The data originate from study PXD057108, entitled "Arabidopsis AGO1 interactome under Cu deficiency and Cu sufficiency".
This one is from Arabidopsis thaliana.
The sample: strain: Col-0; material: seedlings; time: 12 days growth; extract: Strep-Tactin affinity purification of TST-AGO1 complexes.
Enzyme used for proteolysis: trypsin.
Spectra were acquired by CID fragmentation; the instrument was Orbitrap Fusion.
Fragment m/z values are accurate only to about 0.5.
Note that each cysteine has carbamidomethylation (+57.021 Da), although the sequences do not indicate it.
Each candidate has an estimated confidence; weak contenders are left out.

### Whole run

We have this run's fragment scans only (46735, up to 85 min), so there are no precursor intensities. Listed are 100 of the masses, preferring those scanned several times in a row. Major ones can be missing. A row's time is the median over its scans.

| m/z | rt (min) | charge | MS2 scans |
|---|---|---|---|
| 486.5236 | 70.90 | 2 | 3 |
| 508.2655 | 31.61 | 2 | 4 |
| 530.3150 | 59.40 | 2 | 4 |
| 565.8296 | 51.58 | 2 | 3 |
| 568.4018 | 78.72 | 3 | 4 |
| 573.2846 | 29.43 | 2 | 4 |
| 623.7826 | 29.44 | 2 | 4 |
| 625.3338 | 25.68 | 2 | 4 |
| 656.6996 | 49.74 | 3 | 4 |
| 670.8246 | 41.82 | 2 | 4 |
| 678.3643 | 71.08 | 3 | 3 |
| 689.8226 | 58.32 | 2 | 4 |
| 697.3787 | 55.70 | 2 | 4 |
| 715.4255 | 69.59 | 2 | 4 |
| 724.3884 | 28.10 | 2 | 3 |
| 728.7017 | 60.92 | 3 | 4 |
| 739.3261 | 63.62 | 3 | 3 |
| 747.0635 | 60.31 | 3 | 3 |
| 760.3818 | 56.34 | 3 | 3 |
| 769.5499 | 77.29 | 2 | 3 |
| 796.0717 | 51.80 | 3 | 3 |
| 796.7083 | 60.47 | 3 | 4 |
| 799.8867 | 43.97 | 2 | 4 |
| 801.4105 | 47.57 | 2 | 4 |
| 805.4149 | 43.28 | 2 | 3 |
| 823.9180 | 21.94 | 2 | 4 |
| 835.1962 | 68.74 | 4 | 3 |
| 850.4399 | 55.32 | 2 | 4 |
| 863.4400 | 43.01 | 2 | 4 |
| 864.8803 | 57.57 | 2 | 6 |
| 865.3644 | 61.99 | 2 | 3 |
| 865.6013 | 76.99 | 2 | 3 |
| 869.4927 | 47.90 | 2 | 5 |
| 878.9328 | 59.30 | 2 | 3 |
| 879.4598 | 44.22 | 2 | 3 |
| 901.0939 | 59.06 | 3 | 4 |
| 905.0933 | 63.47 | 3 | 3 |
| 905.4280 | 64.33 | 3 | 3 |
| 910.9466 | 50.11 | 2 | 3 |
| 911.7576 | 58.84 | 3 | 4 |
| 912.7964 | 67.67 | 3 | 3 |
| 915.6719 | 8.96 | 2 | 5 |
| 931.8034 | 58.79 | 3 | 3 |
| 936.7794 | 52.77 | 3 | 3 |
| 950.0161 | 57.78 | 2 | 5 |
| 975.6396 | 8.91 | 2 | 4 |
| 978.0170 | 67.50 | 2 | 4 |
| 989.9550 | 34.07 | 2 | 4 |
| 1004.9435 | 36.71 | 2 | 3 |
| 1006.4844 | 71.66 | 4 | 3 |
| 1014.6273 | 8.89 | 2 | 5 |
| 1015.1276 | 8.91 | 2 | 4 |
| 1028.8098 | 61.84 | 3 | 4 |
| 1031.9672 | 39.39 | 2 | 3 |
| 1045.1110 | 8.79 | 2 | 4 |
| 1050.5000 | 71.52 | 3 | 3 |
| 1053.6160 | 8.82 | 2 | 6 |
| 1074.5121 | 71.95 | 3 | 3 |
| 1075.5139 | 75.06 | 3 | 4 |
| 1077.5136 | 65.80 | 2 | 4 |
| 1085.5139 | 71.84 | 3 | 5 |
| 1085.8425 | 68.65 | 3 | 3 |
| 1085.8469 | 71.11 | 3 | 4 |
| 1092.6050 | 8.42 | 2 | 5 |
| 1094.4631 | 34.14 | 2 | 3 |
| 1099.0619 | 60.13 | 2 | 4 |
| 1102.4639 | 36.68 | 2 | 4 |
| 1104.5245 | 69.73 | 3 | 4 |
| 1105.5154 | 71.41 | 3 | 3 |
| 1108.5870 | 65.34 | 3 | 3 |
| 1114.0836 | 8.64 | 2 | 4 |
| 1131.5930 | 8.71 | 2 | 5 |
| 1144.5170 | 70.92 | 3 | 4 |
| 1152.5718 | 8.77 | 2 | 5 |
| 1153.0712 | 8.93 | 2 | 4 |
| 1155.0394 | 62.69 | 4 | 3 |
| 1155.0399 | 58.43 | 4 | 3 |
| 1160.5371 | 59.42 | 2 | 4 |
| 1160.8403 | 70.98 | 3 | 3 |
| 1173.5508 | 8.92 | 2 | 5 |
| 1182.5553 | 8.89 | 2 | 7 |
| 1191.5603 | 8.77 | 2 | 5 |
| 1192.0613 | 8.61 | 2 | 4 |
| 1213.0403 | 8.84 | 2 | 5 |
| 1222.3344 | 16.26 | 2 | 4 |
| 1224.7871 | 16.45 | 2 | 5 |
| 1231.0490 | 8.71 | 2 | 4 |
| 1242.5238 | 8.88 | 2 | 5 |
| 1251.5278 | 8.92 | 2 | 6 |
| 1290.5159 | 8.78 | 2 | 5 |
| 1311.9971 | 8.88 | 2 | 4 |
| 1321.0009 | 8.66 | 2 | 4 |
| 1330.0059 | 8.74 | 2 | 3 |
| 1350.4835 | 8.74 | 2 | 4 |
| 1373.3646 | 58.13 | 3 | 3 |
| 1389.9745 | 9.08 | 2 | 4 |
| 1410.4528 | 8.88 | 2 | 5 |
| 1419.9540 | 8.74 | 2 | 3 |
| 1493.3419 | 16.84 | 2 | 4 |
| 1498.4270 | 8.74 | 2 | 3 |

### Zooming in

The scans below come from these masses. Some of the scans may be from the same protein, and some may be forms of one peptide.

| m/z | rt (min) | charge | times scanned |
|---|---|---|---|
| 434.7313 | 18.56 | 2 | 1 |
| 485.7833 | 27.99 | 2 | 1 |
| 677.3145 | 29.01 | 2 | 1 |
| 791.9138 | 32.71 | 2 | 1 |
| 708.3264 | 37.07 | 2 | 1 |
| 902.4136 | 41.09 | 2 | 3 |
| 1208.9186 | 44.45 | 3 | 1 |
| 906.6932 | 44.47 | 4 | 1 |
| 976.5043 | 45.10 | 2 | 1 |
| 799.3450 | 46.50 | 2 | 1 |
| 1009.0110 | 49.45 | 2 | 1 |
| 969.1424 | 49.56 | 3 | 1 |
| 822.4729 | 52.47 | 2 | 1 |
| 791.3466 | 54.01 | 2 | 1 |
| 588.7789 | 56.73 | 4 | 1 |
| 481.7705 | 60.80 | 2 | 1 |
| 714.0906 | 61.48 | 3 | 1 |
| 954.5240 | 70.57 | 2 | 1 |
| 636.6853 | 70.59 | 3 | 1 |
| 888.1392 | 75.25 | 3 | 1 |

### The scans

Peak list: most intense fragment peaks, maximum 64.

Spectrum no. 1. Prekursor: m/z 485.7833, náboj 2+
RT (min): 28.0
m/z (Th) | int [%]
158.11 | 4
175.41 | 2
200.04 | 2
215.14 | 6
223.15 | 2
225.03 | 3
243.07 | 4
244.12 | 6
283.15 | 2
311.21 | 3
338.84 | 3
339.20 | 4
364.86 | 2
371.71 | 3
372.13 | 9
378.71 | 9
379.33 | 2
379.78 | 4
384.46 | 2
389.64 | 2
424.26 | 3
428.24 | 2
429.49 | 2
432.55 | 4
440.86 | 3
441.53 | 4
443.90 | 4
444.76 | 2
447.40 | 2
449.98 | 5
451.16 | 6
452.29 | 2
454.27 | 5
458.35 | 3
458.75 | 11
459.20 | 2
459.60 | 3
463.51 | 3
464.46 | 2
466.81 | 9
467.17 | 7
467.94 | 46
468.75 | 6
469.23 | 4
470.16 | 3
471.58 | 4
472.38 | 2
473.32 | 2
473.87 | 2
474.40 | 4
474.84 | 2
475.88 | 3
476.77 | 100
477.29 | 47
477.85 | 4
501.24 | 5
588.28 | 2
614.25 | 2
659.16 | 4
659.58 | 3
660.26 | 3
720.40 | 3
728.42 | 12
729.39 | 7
Peptide: EINLEKPK
Match confidence: high, 98%
Not ruled out: n/a
Protein: Protein CHLORORESPIRATORY REDUCTION 41, chloroplastic (CRR41, Q9C685)
Ion assignments: 244.12 is y2; 372.13 is y3; 501.24 is y4; 614.25 is y5; 728.42 is y6; 243.07 is b2; 225.03 is b2-H2O; 339.20 is b3-H2O; 215.14 is a2; 476.77 is prec-H2O++; 729.39 is y6 iso1

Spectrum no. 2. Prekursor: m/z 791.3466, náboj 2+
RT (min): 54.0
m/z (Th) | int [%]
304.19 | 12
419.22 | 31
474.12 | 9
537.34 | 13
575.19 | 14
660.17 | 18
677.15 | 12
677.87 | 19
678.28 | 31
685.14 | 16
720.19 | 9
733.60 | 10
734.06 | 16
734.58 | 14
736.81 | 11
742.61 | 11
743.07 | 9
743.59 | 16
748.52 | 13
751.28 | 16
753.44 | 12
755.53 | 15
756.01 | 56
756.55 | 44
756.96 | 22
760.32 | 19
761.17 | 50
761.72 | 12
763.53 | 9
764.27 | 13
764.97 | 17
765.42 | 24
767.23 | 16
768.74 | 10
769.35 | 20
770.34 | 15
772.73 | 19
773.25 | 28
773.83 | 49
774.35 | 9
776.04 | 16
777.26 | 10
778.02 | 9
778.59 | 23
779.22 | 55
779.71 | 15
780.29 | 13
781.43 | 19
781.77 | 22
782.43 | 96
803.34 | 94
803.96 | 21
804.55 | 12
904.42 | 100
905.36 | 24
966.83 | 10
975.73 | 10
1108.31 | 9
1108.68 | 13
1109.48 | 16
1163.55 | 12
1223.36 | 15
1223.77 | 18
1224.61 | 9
Peptide: DGSVDGFTPMGVDER
Match confidence: high, 99%
Not ruled out: n/a
Protein: Flowering time control protein FPA (FPA, Q8LPQ9)
Ion assignments: 304.19 is y2; 419.22 is y3; 575.19 is y5; 803.34 is y7; 904.42 is y8; 734.06 is y14++; 474.12 is b5; 678.28 is b7; 779.22 is b8; 1163.55 is b12; 660.17 is b7-H2O; 751.28 is a8; 782.43 is prec-H2O++; 905.36 is y8 iso1

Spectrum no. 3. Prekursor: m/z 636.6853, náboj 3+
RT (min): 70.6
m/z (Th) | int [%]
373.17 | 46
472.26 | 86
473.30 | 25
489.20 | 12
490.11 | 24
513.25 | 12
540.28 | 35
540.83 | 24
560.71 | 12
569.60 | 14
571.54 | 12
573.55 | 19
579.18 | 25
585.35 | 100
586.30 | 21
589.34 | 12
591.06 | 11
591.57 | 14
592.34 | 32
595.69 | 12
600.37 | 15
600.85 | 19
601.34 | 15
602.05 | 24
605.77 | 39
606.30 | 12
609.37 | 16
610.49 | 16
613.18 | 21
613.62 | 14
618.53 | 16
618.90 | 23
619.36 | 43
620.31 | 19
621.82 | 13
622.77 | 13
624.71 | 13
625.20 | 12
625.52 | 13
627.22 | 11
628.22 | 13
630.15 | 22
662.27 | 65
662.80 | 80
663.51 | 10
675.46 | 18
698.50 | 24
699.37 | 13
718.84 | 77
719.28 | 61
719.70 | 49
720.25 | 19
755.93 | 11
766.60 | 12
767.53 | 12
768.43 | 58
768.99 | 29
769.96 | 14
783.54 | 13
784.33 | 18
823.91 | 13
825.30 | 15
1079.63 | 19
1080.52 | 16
Peptide: IDPNNNVIQAMILVPTR
Match confidence: fairly high, 90%
Not ruled out: n/a
Protein: DEAD-box ATP-dependent RNA helicase 12 (RH12, Q9M2E0)
Ion assignments: 373.17 is y3; 472.26 is y4; 585.35 is y5; 698.50 is y6; 571.54 is y10++; 767.53 is b7; 1079.63 is b10; 540.28 is b10++; 605.77 is b11++; 662.80 is b12++; 718.84 is b13++; 768.43 is b14++; 473.30 is y4 iso1; 586.30 is y5 iso1; 699.37 is y6 iso1; 1080.52 is b10 iso1

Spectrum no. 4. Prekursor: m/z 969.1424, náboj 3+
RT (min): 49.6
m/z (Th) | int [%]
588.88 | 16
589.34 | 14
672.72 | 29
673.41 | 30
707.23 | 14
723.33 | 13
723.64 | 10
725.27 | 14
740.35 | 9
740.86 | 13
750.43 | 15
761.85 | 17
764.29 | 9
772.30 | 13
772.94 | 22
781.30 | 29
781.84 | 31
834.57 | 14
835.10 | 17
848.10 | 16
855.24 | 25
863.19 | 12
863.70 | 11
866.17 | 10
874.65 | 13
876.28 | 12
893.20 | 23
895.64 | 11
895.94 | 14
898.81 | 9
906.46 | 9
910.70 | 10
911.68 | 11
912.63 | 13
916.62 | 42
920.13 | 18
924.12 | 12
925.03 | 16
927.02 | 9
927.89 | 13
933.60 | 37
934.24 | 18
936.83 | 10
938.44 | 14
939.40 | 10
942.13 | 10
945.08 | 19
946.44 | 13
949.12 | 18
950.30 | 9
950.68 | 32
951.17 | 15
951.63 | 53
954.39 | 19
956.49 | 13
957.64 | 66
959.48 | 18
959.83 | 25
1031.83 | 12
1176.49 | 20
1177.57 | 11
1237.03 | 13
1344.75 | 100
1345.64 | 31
Peptide: SSNPESKDQFINLTPAPESINTTSAEK
Match confidence: fairly high, 85%
Not ruled out: n/a
Protein: Protein CHLORORESPIRATORY REDUCTION 41, chloroplastic (CRR41, Q9C685)
Ion assignments: 750.43 is y7; 863.70 is y8; 950.68 is y9; 1176.49 is y11; 1344.75 is y13; 723.33 is y14++; 781.84 is b14++; 956.49 is b9-NH3; 1177.57 is y11 iso1; 1345.64 is y13 iso1

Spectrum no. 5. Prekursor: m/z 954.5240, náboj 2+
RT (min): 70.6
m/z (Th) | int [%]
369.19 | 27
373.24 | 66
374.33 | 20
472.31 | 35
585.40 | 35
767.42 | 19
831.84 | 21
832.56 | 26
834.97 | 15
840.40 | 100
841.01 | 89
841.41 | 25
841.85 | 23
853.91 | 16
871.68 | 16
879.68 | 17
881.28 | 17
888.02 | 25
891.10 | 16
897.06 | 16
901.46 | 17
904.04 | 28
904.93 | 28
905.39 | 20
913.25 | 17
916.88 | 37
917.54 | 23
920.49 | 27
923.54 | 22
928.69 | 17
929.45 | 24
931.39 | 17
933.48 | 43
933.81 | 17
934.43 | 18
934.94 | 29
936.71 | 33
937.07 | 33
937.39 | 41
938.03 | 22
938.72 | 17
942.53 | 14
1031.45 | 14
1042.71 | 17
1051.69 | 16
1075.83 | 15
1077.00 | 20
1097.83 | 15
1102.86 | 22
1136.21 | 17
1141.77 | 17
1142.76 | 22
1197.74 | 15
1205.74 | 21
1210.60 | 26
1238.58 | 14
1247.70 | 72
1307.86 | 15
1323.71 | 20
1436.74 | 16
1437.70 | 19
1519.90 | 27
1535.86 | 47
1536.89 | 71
The same neutral mass as scan 3, at another charge and at about the same time. Shared peaks include that scan's b7, y3, y4 and y5.
Peptide: IDPNNNVIQAMILVPTR
Match confidence: fairly high, 90%
Not ruled out: n/a
Protein: DEAD-box ATP-dependent RNA helicase 12 (RH12, Q9M2E0)
Ion assignments: 373.24 is y3; 472.31 is y4; 585.40 is y5; 1141.77 is y10; 840.40 is y15++; 767.42 is b7; 1210.60 is b11; 1323.71 is b12; 1436.74 is b13; 1535.86 is b14; 374.33 is y3 iso1

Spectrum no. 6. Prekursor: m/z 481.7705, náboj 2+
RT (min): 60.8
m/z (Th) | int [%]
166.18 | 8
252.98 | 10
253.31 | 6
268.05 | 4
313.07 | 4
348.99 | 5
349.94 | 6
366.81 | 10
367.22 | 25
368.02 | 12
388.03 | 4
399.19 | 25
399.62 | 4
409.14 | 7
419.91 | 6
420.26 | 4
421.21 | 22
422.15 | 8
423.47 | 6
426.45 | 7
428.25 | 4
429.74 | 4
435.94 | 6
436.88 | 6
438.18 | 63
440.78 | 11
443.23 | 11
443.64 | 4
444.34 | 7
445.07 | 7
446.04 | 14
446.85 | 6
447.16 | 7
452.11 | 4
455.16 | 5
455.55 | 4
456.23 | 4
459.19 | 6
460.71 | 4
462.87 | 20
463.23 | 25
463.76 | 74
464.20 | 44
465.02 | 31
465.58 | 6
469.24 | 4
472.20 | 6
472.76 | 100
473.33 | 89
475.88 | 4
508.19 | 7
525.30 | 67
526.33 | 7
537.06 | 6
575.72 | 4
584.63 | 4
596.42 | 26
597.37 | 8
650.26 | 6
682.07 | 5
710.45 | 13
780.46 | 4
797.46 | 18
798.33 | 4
Peptide: QAILVANSF
Match confidence: high, 99%
Not ruled out: n/a
Protein: Protein CHLORORESPIRATORY REDUCTION 41, chloroplastic (CRR41, Q9C685)
Ion assignments: 166.18 is y1; 252.98 is y2; 367.22 is y3; 438.18 is y4; 650.26 is y6; 525.30 is b5; 596.42 is b6; 710.45 is b7; 797.46 is b8; 420.26 is y4-H2O; 421.21 is y4-NH3; 780.46 is b8-NH3; 472.76 is prec-H2O++; 422.15 is y4-NH3 iso1; 526.33 is b5 iso1; 597.37 is b6 iso1; 798.33 is b8 iso1

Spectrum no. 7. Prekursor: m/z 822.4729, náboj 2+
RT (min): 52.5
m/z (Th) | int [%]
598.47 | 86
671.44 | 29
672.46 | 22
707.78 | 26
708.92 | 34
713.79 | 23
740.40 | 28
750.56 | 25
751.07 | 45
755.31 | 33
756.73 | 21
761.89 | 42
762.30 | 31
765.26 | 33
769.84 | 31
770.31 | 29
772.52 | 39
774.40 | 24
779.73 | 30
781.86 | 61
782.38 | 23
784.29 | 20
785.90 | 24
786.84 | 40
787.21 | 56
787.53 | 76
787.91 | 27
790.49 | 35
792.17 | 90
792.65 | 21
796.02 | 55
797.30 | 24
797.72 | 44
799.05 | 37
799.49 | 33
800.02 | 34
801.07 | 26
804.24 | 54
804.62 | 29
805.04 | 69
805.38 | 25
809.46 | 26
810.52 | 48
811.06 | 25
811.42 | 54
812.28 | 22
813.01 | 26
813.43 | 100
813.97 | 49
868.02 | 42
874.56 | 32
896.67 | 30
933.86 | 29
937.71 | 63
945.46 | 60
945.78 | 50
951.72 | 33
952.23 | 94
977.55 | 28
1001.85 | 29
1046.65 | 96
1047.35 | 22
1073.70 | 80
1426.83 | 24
Peptide: ALTEGVKAFEPGLLAK
Match confidence: fairly high, 90%
Not ruled out: n/a
Protein: Magnesium-chelatase subunit ChlI-1, chloroplastic (CHLI1, P16127) (or a close relative)
Ion assignments: 598.47 is y6; 874.56 is y8; 945.46 is y9; 1073.70 is y10; 787.21 is y15++; 1046.65 is b10; 1426.83 is b14; 671.44 is a7; 813.43 is prec-H2O++

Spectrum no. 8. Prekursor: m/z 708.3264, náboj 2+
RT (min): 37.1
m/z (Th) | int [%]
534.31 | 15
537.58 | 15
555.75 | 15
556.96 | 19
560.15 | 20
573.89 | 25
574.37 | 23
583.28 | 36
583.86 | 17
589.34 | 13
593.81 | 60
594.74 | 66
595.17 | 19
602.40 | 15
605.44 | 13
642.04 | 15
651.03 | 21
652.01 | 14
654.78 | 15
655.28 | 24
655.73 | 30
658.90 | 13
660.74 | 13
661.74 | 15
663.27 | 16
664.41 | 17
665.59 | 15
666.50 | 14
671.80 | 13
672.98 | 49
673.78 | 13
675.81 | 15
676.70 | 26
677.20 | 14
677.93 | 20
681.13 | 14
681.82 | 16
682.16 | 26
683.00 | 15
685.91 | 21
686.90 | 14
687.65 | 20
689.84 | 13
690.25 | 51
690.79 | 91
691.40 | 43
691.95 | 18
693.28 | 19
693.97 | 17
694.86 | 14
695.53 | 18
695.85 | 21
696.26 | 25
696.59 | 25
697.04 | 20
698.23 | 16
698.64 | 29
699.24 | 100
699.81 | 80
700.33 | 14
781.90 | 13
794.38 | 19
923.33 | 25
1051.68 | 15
Peptide: SYNGAEYNDVVGK
Match confidence: fairly high, 90%
Not ruled out: n/a
Protein: Flowering time control protein FPA (FPA, Q8LPQ9)
Ion assignments: 794.38 is y7; 923.33 is y8; 1051.68 is y10; 583.28 is y11++; 699.24 is prec-H2O++

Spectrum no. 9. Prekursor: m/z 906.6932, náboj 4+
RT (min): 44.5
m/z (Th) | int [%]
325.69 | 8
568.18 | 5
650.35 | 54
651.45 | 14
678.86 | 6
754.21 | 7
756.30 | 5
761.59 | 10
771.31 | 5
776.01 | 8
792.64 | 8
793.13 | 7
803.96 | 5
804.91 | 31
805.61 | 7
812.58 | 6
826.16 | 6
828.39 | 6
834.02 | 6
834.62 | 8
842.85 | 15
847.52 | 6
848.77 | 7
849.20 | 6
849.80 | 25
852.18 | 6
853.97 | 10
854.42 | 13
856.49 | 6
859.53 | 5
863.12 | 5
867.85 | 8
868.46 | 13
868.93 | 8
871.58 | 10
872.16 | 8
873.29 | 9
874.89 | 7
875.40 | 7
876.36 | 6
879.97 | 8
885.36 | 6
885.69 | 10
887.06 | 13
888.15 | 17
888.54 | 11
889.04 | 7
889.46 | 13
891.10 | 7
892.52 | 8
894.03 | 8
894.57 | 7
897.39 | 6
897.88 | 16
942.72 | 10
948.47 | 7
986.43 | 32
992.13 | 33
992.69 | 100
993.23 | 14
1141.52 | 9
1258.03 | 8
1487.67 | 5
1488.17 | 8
Peptide: RGPQTVHDASNQSFQQYGNQYTPAGQLPPPPSR
Match confidence: low, 60%
Not ruled out: n/a
Protein: Flowering time control protein FPA (FPA, Q8LPQ9), if the peptide is right
Ion assignments: 650.35 is y6; 325.69 is y6++; 948.47 is y9; 986.43 is y18++; 1487.67 is b27++; 992.13 is b27+++; 651.45 is y6 iso1

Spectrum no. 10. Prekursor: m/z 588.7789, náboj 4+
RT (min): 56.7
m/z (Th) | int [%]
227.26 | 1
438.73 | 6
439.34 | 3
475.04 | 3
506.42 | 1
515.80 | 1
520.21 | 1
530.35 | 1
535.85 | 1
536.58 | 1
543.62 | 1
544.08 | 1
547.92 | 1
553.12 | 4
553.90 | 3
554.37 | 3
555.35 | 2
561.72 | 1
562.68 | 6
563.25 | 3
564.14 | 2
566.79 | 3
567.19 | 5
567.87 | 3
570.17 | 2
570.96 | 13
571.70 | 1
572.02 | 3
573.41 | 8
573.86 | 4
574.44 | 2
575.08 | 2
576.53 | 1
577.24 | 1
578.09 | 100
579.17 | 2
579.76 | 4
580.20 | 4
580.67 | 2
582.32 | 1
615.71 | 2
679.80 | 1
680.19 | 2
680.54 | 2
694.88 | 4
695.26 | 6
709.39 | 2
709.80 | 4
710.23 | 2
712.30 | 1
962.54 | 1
Peptide: QDENGFFEHVGELEGFSVGVR
Match confidence: fairly high, 90%
Not ruled out: n/a
Protein: hypothetical protein (AT9943_LOCUS20524, A0A7G2FHU7)
Ion assignments: 695.26 is b12++

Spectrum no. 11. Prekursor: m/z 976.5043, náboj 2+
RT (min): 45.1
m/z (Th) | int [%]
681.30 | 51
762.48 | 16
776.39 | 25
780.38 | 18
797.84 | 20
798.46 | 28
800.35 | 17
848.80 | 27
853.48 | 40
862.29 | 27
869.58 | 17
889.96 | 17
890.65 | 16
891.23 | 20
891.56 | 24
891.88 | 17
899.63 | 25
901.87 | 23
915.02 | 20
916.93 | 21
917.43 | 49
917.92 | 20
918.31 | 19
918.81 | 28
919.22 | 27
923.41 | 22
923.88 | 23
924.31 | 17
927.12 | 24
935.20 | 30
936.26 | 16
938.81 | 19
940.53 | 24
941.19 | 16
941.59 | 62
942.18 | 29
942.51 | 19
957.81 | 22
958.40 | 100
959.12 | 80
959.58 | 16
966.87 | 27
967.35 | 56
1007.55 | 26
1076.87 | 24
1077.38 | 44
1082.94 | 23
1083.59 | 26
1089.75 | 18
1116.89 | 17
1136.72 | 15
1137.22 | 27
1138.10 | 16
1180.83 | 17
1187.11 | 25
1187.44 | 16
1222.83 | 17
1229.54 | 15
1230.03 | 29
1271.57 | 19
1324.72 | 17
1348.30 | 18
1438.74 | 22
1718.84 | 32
Peptide: VATEINSTEQVVGKFDSK
Match confidence: high, 99%
Not ruled out: n/a
Protein: Magnesium-chelatase subunit ChlI-1, chloroplastic (CHLI1, P16127)
Ion assignments: 681.30 is y6; 780.38 is y7; 1007.55 is y9; 1136.72 is y10; 1324.72 is y12; 1438.74 is y13; 776.39 is y14++; 891.56 is y16++; 927.12 is y17++; 1271.57 is b12; 1718.84 is b16; 762.48 is y7-H2O; 798.46 is b8-H2O; 967.35 is prec-H2O++

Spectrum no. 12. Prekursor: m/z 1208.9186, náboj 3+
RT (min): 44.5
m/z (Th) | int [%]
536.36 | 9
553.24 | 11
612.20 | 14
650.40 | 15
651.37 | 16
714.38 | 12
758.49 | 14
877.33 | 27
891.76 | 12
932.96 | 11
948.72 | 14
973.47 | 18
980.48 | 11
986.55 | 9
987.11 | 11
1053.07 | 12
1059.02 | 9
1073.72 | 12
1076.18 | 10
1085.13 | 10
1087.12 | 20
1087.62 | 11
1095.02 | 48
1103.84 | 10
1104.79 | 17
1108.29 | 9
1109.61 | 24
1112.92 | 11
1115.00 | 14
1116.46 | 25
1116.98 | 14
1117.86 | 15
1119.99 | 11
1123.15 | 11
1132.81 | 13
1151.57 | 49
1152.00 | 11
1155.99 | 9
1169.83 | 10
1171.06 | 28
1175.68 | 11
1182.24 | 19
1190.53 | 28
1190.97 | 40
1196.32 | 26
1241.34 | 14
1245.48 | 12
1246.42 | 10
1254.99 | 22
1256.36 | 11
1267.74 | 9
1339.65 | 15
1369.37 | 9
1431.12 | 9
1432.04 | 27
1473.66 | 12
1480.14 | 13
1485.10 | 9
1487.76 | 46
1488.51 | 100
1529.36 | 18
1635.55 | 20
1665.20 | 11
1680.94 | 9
Peptide: RGPQTVHDASNQSFQQYGN[Deamidated]QYTPAGQLPPPPSR
Match confidence: very low, 25%
Not ruled out: RGPQTVHDASNQSFQQ[Deamidated]YGNQYTPAGQLPPPPSR, very low, 15%; RGPQTVHDASNQSFQ[Deamidated]QYGNQYTPAGQLPPPPSR, very low, 15%; RGPQTVHDASNQSFQQYGNQYTPAGQLPPPPSR isolated at M+1, very low, 5%
Protein: Flowering time control protein FPA (FPA, Q8LPQ9), if the peptide is right
Ion assignments under the best match: 553.24 is y5; 650.40 is y6; 948.72 is y9; 1116.46 is y11; 1680.94 is y16; 986.55 is y18++; 1059.02 is b19++; 1123.15 is b20++; 1254.99 is b22++; 1432.04 is b26++; 1488.51 is b27++; 758.49 is b7-H2O

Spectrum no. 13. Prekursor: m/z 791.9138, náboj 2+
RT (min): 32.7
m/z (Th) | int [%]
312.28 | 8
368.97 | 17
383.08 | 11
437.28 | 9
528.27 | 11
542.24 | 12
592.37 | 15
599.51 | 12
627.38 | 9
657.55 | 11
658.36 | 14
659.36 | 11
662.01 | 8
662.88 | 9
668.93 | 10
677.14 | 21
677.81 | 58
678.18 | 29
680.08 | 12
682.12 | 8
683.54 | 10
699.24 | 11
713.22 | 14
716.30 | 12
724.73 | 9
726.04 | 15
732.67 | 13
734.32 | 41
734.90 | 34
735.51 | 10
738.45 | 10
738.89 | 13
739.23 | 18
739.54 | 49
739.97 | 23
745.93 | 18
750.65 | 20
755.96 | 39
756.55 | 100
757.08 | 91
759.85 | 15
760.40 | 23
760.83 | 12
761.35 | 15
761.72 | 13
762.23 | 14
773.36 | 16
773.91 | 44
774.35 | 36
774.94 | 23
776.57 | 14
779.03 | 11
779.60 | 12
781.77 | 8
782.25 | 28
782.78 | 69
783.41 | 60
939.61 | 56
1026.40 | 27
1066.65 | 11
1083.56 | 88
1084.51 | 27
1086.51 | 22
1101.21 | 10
Peptide: DLTAVGSPENAPAKGR
Match confidence: high, 99%
Not ruled out: n/a
Protein: Pyrophosphate--fructose 6-phosphate 1-phosphotransferase subunit beta 1 (PFP-BETA1, Q8W4M5)
Ion assignments: 528.27 is y5; 599.51 is y6; 713.22 is y7; 939.61 is y9; 1026.40 is y10; 1083.56 is y11; 542.24 is y11++; 677.81 is y14++; 734.32 is y15++; 312.28 is b3-H2O; 383.08 is b4-H2O; 782.78 is prec-H2O++; 1084.51 is y11 iso1

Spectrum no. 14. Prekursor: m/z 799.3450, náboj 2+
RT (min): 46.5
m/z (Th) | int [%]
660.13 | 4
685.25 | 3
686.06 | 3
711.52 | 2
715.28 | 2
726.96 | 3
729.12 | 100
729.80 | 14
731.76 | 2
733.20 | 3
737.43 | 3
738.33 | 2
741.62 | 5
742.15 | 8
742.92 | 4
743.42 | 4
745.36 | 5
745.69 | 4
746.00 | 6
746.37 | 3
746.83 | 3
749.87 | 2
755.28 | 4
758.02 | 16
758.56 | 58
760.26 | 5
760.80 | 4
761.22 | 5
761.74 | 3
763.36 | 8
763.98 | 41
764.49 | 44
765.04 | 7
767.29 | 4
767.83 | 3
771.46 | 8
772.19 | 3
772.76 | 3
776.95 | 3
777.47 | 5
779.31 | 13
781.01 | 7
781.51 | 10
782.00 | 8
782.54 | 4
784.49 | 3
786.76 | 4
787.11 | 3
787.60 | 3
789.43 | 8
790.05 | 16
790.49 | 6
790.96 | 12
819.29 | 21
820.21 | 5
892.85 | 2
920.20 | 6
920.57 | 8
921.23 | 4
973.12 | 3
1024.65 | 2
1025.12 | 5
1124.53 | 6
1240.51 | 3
Relative to scan 2, the neutral mass is about 16.00 Da heavier. Shared peaks include scan 2's b8. Moved by the same mass: scan 2's y7 to 819.29, y8 to 920.57.
Peptide: DGSVDGFTPM[Oxidation]GVDER
Match confidence: fairly high, 90%
Not ruled out: n/a
Protein: Flowering time control protein FPA (FPA, Q8LPQ9)
Ion assignments: 819.29 is y7; 920.57 is y8; 1124.53 is y10; 779.31 is b8; 820.21 is y7 iso1

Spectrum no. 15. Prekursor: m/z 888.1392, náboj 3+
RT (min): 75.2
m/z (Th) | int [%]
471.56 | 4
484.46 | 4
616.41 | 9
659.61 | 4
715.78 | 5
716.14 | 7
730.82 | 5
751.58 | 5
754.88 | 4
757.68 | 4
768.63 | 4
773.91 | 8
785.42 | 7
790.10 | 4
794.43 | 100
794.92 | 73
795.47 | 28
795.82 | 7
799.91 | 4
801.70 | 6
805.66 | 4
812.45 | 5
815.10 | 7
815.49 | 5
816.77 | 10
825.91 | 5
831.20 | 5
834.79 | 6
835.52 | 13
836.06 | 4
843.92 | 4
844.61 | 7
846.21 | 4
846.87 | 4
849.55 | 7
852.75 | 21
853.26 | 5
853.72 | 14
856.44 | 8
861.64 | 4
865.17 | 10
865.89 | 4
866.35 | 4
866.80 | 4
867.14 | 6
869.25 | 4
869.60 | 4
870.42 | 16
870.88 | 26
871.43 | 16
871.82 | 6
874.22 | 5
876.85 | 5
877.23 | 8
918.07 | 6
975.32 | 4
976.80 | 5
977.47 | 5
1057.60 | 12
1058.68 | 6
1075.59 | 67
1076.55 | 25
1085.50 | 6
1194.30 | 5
Peptide: LDDGTTLFLVPPSDFLTDVLQVTR
Match confidence: low, 60%
Not ruled out: n/a
Protein: Flowering time control protein FPA (FPA, Q8LPQ9), if the peptide is right
Ion assignments: 616.41 is y5; 794.43 is y14++; 1075.59 is b10; 812.45 is y7-H2O; 1057.60 is b10-H2O; 1058.68 is b10-H2O iso1; 1076.55 is b10 iso1

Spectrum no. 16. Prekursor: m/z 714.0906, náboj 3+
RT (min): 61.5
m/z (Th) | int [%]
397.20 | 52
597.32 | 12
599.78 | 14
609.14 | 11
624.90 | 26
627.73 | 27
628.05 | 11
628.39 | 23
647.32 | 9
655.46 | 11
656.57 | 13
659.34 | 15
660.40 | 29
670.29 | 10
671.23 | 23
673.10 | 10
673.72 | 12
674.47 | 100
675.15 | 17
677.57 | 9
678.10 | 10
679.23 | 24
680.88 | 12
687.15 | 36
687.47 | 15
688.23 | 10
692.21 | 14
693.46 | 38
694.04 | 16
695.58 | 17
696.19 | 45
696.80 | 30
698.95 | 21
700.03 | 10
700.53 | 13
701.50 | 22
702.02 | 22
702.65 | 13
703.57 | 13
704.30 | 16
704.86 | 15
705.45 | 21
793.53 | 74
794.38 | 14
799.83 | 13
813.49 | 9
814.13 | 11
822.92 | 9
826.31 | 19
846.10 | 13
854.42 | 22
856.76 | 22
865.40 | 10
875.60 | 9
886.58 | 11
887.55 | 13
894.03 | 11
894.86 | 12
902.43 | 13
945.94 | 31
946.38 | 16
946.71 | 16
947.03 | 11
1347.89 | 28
Peptide: LYGVVLKLPPPAVPVTASYR
Match confidence: fairly high, 90%
Not ruled out: n/a
Protein: Flowering time control protein FPA (FPA, Q8LPQ9)
Ion assignments: 597.32 is y5; 696.19 is y6; 793.53 is y7; 397.20 is y7++; 628.05 is y12++; 886.58 is b8; 624.90 is b12++; 1347.89 is b13; 674.47 is b13++; 902.43 is b18++; 794.38 is y7 iso1

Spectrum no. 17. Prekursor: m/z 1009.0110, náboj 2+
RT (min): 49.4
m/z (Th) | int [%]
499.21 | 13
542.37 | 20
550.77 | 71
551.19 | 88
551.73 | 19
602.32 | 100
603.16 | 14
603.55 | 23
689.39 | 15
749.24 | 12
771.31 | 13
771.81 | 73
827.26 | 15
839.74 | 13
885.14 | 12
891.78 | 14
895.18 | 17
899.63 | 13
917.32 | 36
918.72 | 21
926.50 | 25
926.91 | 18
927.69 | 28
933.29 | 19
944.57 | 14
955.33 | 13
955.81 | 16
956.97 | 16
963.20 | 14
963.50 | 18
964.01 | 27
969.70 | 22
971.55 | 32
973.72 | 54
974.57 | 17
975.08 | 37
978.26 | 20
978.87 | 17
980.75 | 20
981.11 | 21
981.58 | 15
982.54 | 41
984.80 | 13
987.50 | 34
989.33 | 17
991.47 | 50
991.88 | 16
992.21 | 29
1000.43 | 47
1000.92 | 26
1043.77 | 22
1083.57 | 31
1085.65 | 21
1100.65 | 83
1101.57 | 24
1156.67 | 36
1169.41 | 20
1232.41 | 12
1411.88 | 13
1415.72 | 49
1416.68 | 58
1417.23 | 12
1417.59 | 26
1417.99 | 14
Peptide: VCSELNVDGLRGDIVTNR
Match confidence: low, 60%
Not ruled out: n/a
Protein: Magnesium-chelatase subunit ChlI-1, chloroplastic (CHLI1, P16127), if the peptide is right
Ion assignments: 602.32 is y5; 1043.77 is y9; 1100.65 is y10; 551.19 is y10++; 771.81 is y14++; 917.32 is b8; 1415.72 is b13; 1000.43 is prec-H2O++; 603.16 is y5 iso1; 1101.57 is y10 iso1

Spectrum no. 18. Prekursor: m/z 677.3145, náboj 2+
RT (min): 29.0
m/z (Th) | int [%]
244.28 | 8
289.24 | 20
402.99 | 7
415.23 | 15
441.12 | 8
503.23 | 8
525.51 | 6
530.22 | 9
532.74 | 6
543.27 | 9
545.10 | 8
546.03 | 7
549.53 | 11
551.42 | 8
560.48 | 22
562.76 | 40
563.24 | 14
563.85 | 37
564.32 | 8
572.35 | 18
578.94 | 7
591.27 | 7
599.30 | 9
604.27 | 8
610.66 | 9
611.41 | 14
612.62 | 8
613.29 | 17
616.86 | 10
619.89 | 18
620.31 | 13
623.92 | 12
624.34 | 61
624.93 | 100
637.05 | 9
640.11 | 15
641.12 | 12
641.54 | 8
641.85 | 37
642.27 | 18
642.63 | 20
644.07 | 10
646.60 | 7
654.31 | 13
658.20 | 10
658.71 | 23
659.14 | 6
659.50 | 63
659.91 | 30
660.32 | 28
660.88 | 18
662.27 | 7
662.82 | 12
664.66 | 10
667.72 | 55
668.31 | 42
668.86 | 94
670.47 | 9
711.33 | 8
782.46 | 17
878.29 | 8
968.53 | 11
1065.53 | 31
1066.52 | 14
Peptide: KEQWAGSYDNR
Match confidence: high, 99%
Not ruled out: n/a
Protein: Flowering time control protein FPA (FPA, Q8LPQ9)
Ion assignments: 289.24 is y2; 654.31 is y5; 711.33 is y6; 782.46 is y7; 968.53 is y8; 613.29 is y10++; 572.35 is b4; 1065.53 is b9; 604.27 is y10-H2O++; 668.31 is prec-H2O++; 1066.52 is b9 iso1

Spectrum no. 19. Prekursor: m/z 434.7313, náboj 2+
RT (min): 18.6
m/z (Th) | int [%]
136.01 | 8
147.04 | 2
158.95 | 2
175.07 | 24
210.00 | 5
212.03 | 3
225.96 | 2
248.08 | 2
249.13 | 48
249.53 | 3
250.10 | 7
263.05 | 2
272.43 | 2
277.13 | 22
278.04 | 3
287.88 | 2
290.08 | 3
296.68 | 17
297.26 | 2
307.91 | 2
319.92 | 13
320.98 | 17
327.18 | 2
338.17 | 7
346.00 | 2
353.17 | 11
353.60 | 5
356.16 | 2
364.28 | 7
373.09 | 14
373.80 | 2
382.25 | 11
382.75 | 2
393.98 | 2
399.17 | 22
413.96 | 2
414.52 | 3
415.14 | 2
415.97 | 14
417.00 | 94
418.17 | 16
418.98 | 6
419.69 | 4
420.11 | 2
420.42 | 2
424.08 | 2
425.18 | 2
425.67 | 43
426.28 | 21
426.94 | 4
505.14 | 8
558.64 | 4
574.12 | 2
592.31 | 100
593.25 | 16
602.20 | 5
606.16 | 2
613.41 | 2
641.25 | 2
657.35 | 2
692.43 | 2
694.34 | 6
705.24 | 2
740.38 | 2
Peptide: YLSSKDR
Match confidence: high, 99%
Not ruled out: n/a
Protein: Flowering time control protein FPA (FPA, Q8LPQ9)
Ion assignments: 175.07 is y1; 290.08 is y2; 418.17 is y3; 592.31 is y5; 296.68 is y5++; 353.17 is y6++; 277.13 is b2; 364.28 is b3; 694.34 is b6; 249.13 is a2; 425.67 is prec-H2O++; 418.98 is y3 iso1; 593.25 is y5 iso1

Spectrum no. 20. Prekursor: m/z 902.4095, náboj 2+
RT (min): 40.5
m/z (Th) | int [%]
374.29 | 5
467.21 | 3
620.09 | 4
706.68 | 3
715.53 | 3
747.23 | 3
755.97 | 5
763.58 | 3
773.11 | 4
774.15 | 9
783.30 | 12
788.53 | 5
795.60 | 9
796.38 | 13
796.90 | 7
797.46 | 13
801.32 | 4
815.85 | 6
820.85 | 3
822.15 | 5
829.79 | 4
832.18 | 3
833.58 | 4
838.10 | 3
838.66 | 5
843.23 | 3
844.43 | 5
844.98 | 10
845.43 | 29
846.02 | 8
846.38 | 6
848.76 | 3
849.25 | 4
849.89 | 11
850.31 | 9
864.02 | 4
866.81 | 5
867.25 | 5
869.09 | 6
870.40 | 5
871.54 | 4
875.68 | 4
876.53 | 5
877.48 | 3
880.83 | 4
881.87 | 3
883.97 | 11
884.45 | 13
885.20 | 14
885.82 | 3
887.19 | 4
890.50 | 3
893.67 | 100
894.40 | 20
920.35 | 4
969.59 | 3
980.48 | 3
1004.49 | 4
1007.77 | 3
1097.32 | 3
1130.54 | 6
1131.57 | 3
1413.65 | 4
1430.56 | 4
Peptide: QESQSNPLHYMDQAR
Match confidence: high, 99%
Not ruled out: n/a
Protein: Flowering time control protein FPA (FPA, Q8LPQ9)
Ion assignments: 374.29 is y3; 783.30 is y6; 920.35 is y7; 1130.54 is y9; 774.15 is y13++; 884.45 is b8; 1430.56 is b12; 1004.49 is b9-NH3; 1413.65 is b12-NH3; 893.67 is prec-H2O++; 1131.57 is y9 iso1

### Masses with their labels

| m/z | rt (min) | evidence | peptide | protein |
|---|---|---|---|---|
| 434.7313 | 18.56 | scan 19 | YLSSKDR | FPA |
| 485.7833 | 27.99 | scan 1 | EINLEKPK | CRR41 |
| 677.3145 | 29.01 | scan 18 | KEQWAGSYDNR | FPA |
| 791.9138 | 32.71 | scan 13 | DLTAVGSPENAPAKGR | PFP-BETA1 |
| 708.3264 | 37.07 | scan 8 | SYNGAEYNDVVGK | FPA |
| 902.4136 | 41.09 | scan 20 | QESQSNPLHYMDQAR | FPA |
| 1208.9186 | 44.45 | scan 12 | RGPQTVHDASNQSFQQYGN[Deamidated]QYTPAGQLPPPPSR (only a guess) | FPA, if the peptide is right |
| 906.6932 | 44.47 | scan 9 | RGPQTVHDASNQSFQQYGNQYTPAGQLPPPPSR (uncertain) | FPA, if the peptide is right |
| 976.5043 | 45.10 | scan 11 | VATEINSTEQVVGKFDSK | CHLI1 |
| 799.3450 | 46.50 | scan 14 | DGSVDGFTPM[Oxidation]GVDER | FPA |
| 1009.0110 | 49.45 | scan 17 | VCSELNVDGLRGDIVTNR (uncertain) | CHLI1, if the peptide is right |
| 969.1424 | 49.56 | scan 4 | SSNPESKDQFINLTPAPESINTTSAEK | CRR41 |
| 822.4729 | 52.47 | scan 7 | ALTEGVKAFEPGLLAK | CHLI1 (or a close relative) |
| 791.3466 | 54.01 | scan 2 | DGSVDGFTPMGVDER | FPA |
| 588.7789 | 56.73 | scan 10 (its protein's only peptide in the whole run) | QDENGFFEHVGELEGFSVGVR | hypothetical protein (A0A7G2FHU7) (rests on one peptide) |
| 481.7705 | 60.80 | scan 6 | QAILVANSF | CRR41 |
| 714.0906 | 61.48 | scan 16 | LYGVVLKLPPPAVPVTASYR | FPA |
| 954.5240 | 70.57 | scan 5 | IDPNNNVIQAMILVPTR | RH12 |
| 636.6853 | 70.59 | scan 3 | IDPNNNVIQAMILVPTR | RH12 |
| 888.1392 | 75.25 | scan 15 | LDDGTTLFLVPPSDFLTDVLQVTR (uncertain) | FPA, if the peptide is right |

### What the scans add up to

- Scans 1, 4 and 6: 3 peptides of Protein CHLORORESPIRATORY REDUCTION 41, chloroplastic (CRR41, Q9C685). These scans cover residues 40-66, 103-110 and 203-211 of its 211 residues.
- Scans 2, 8, 14, 16, 18, 19 and 20: 6 peptides of Flowering time control protein FPA (FPA, Q8LPQ9). These scans cover residues 171-181, 333-345, 405-419, 515-521 and 554-588 of its 901 residues. Scans 9, 12 and 15 may belong here too.
- Scans 7 and 11: 2 peptides of Magnesium-chelatase subunit ChlI-1, chloroplastic (CHLI1, P16127). These scans cover residues 64-81 and 201-216 of its 424 residues. 1 of the peptides could also come from a close relative. Scan 17 may belong here too.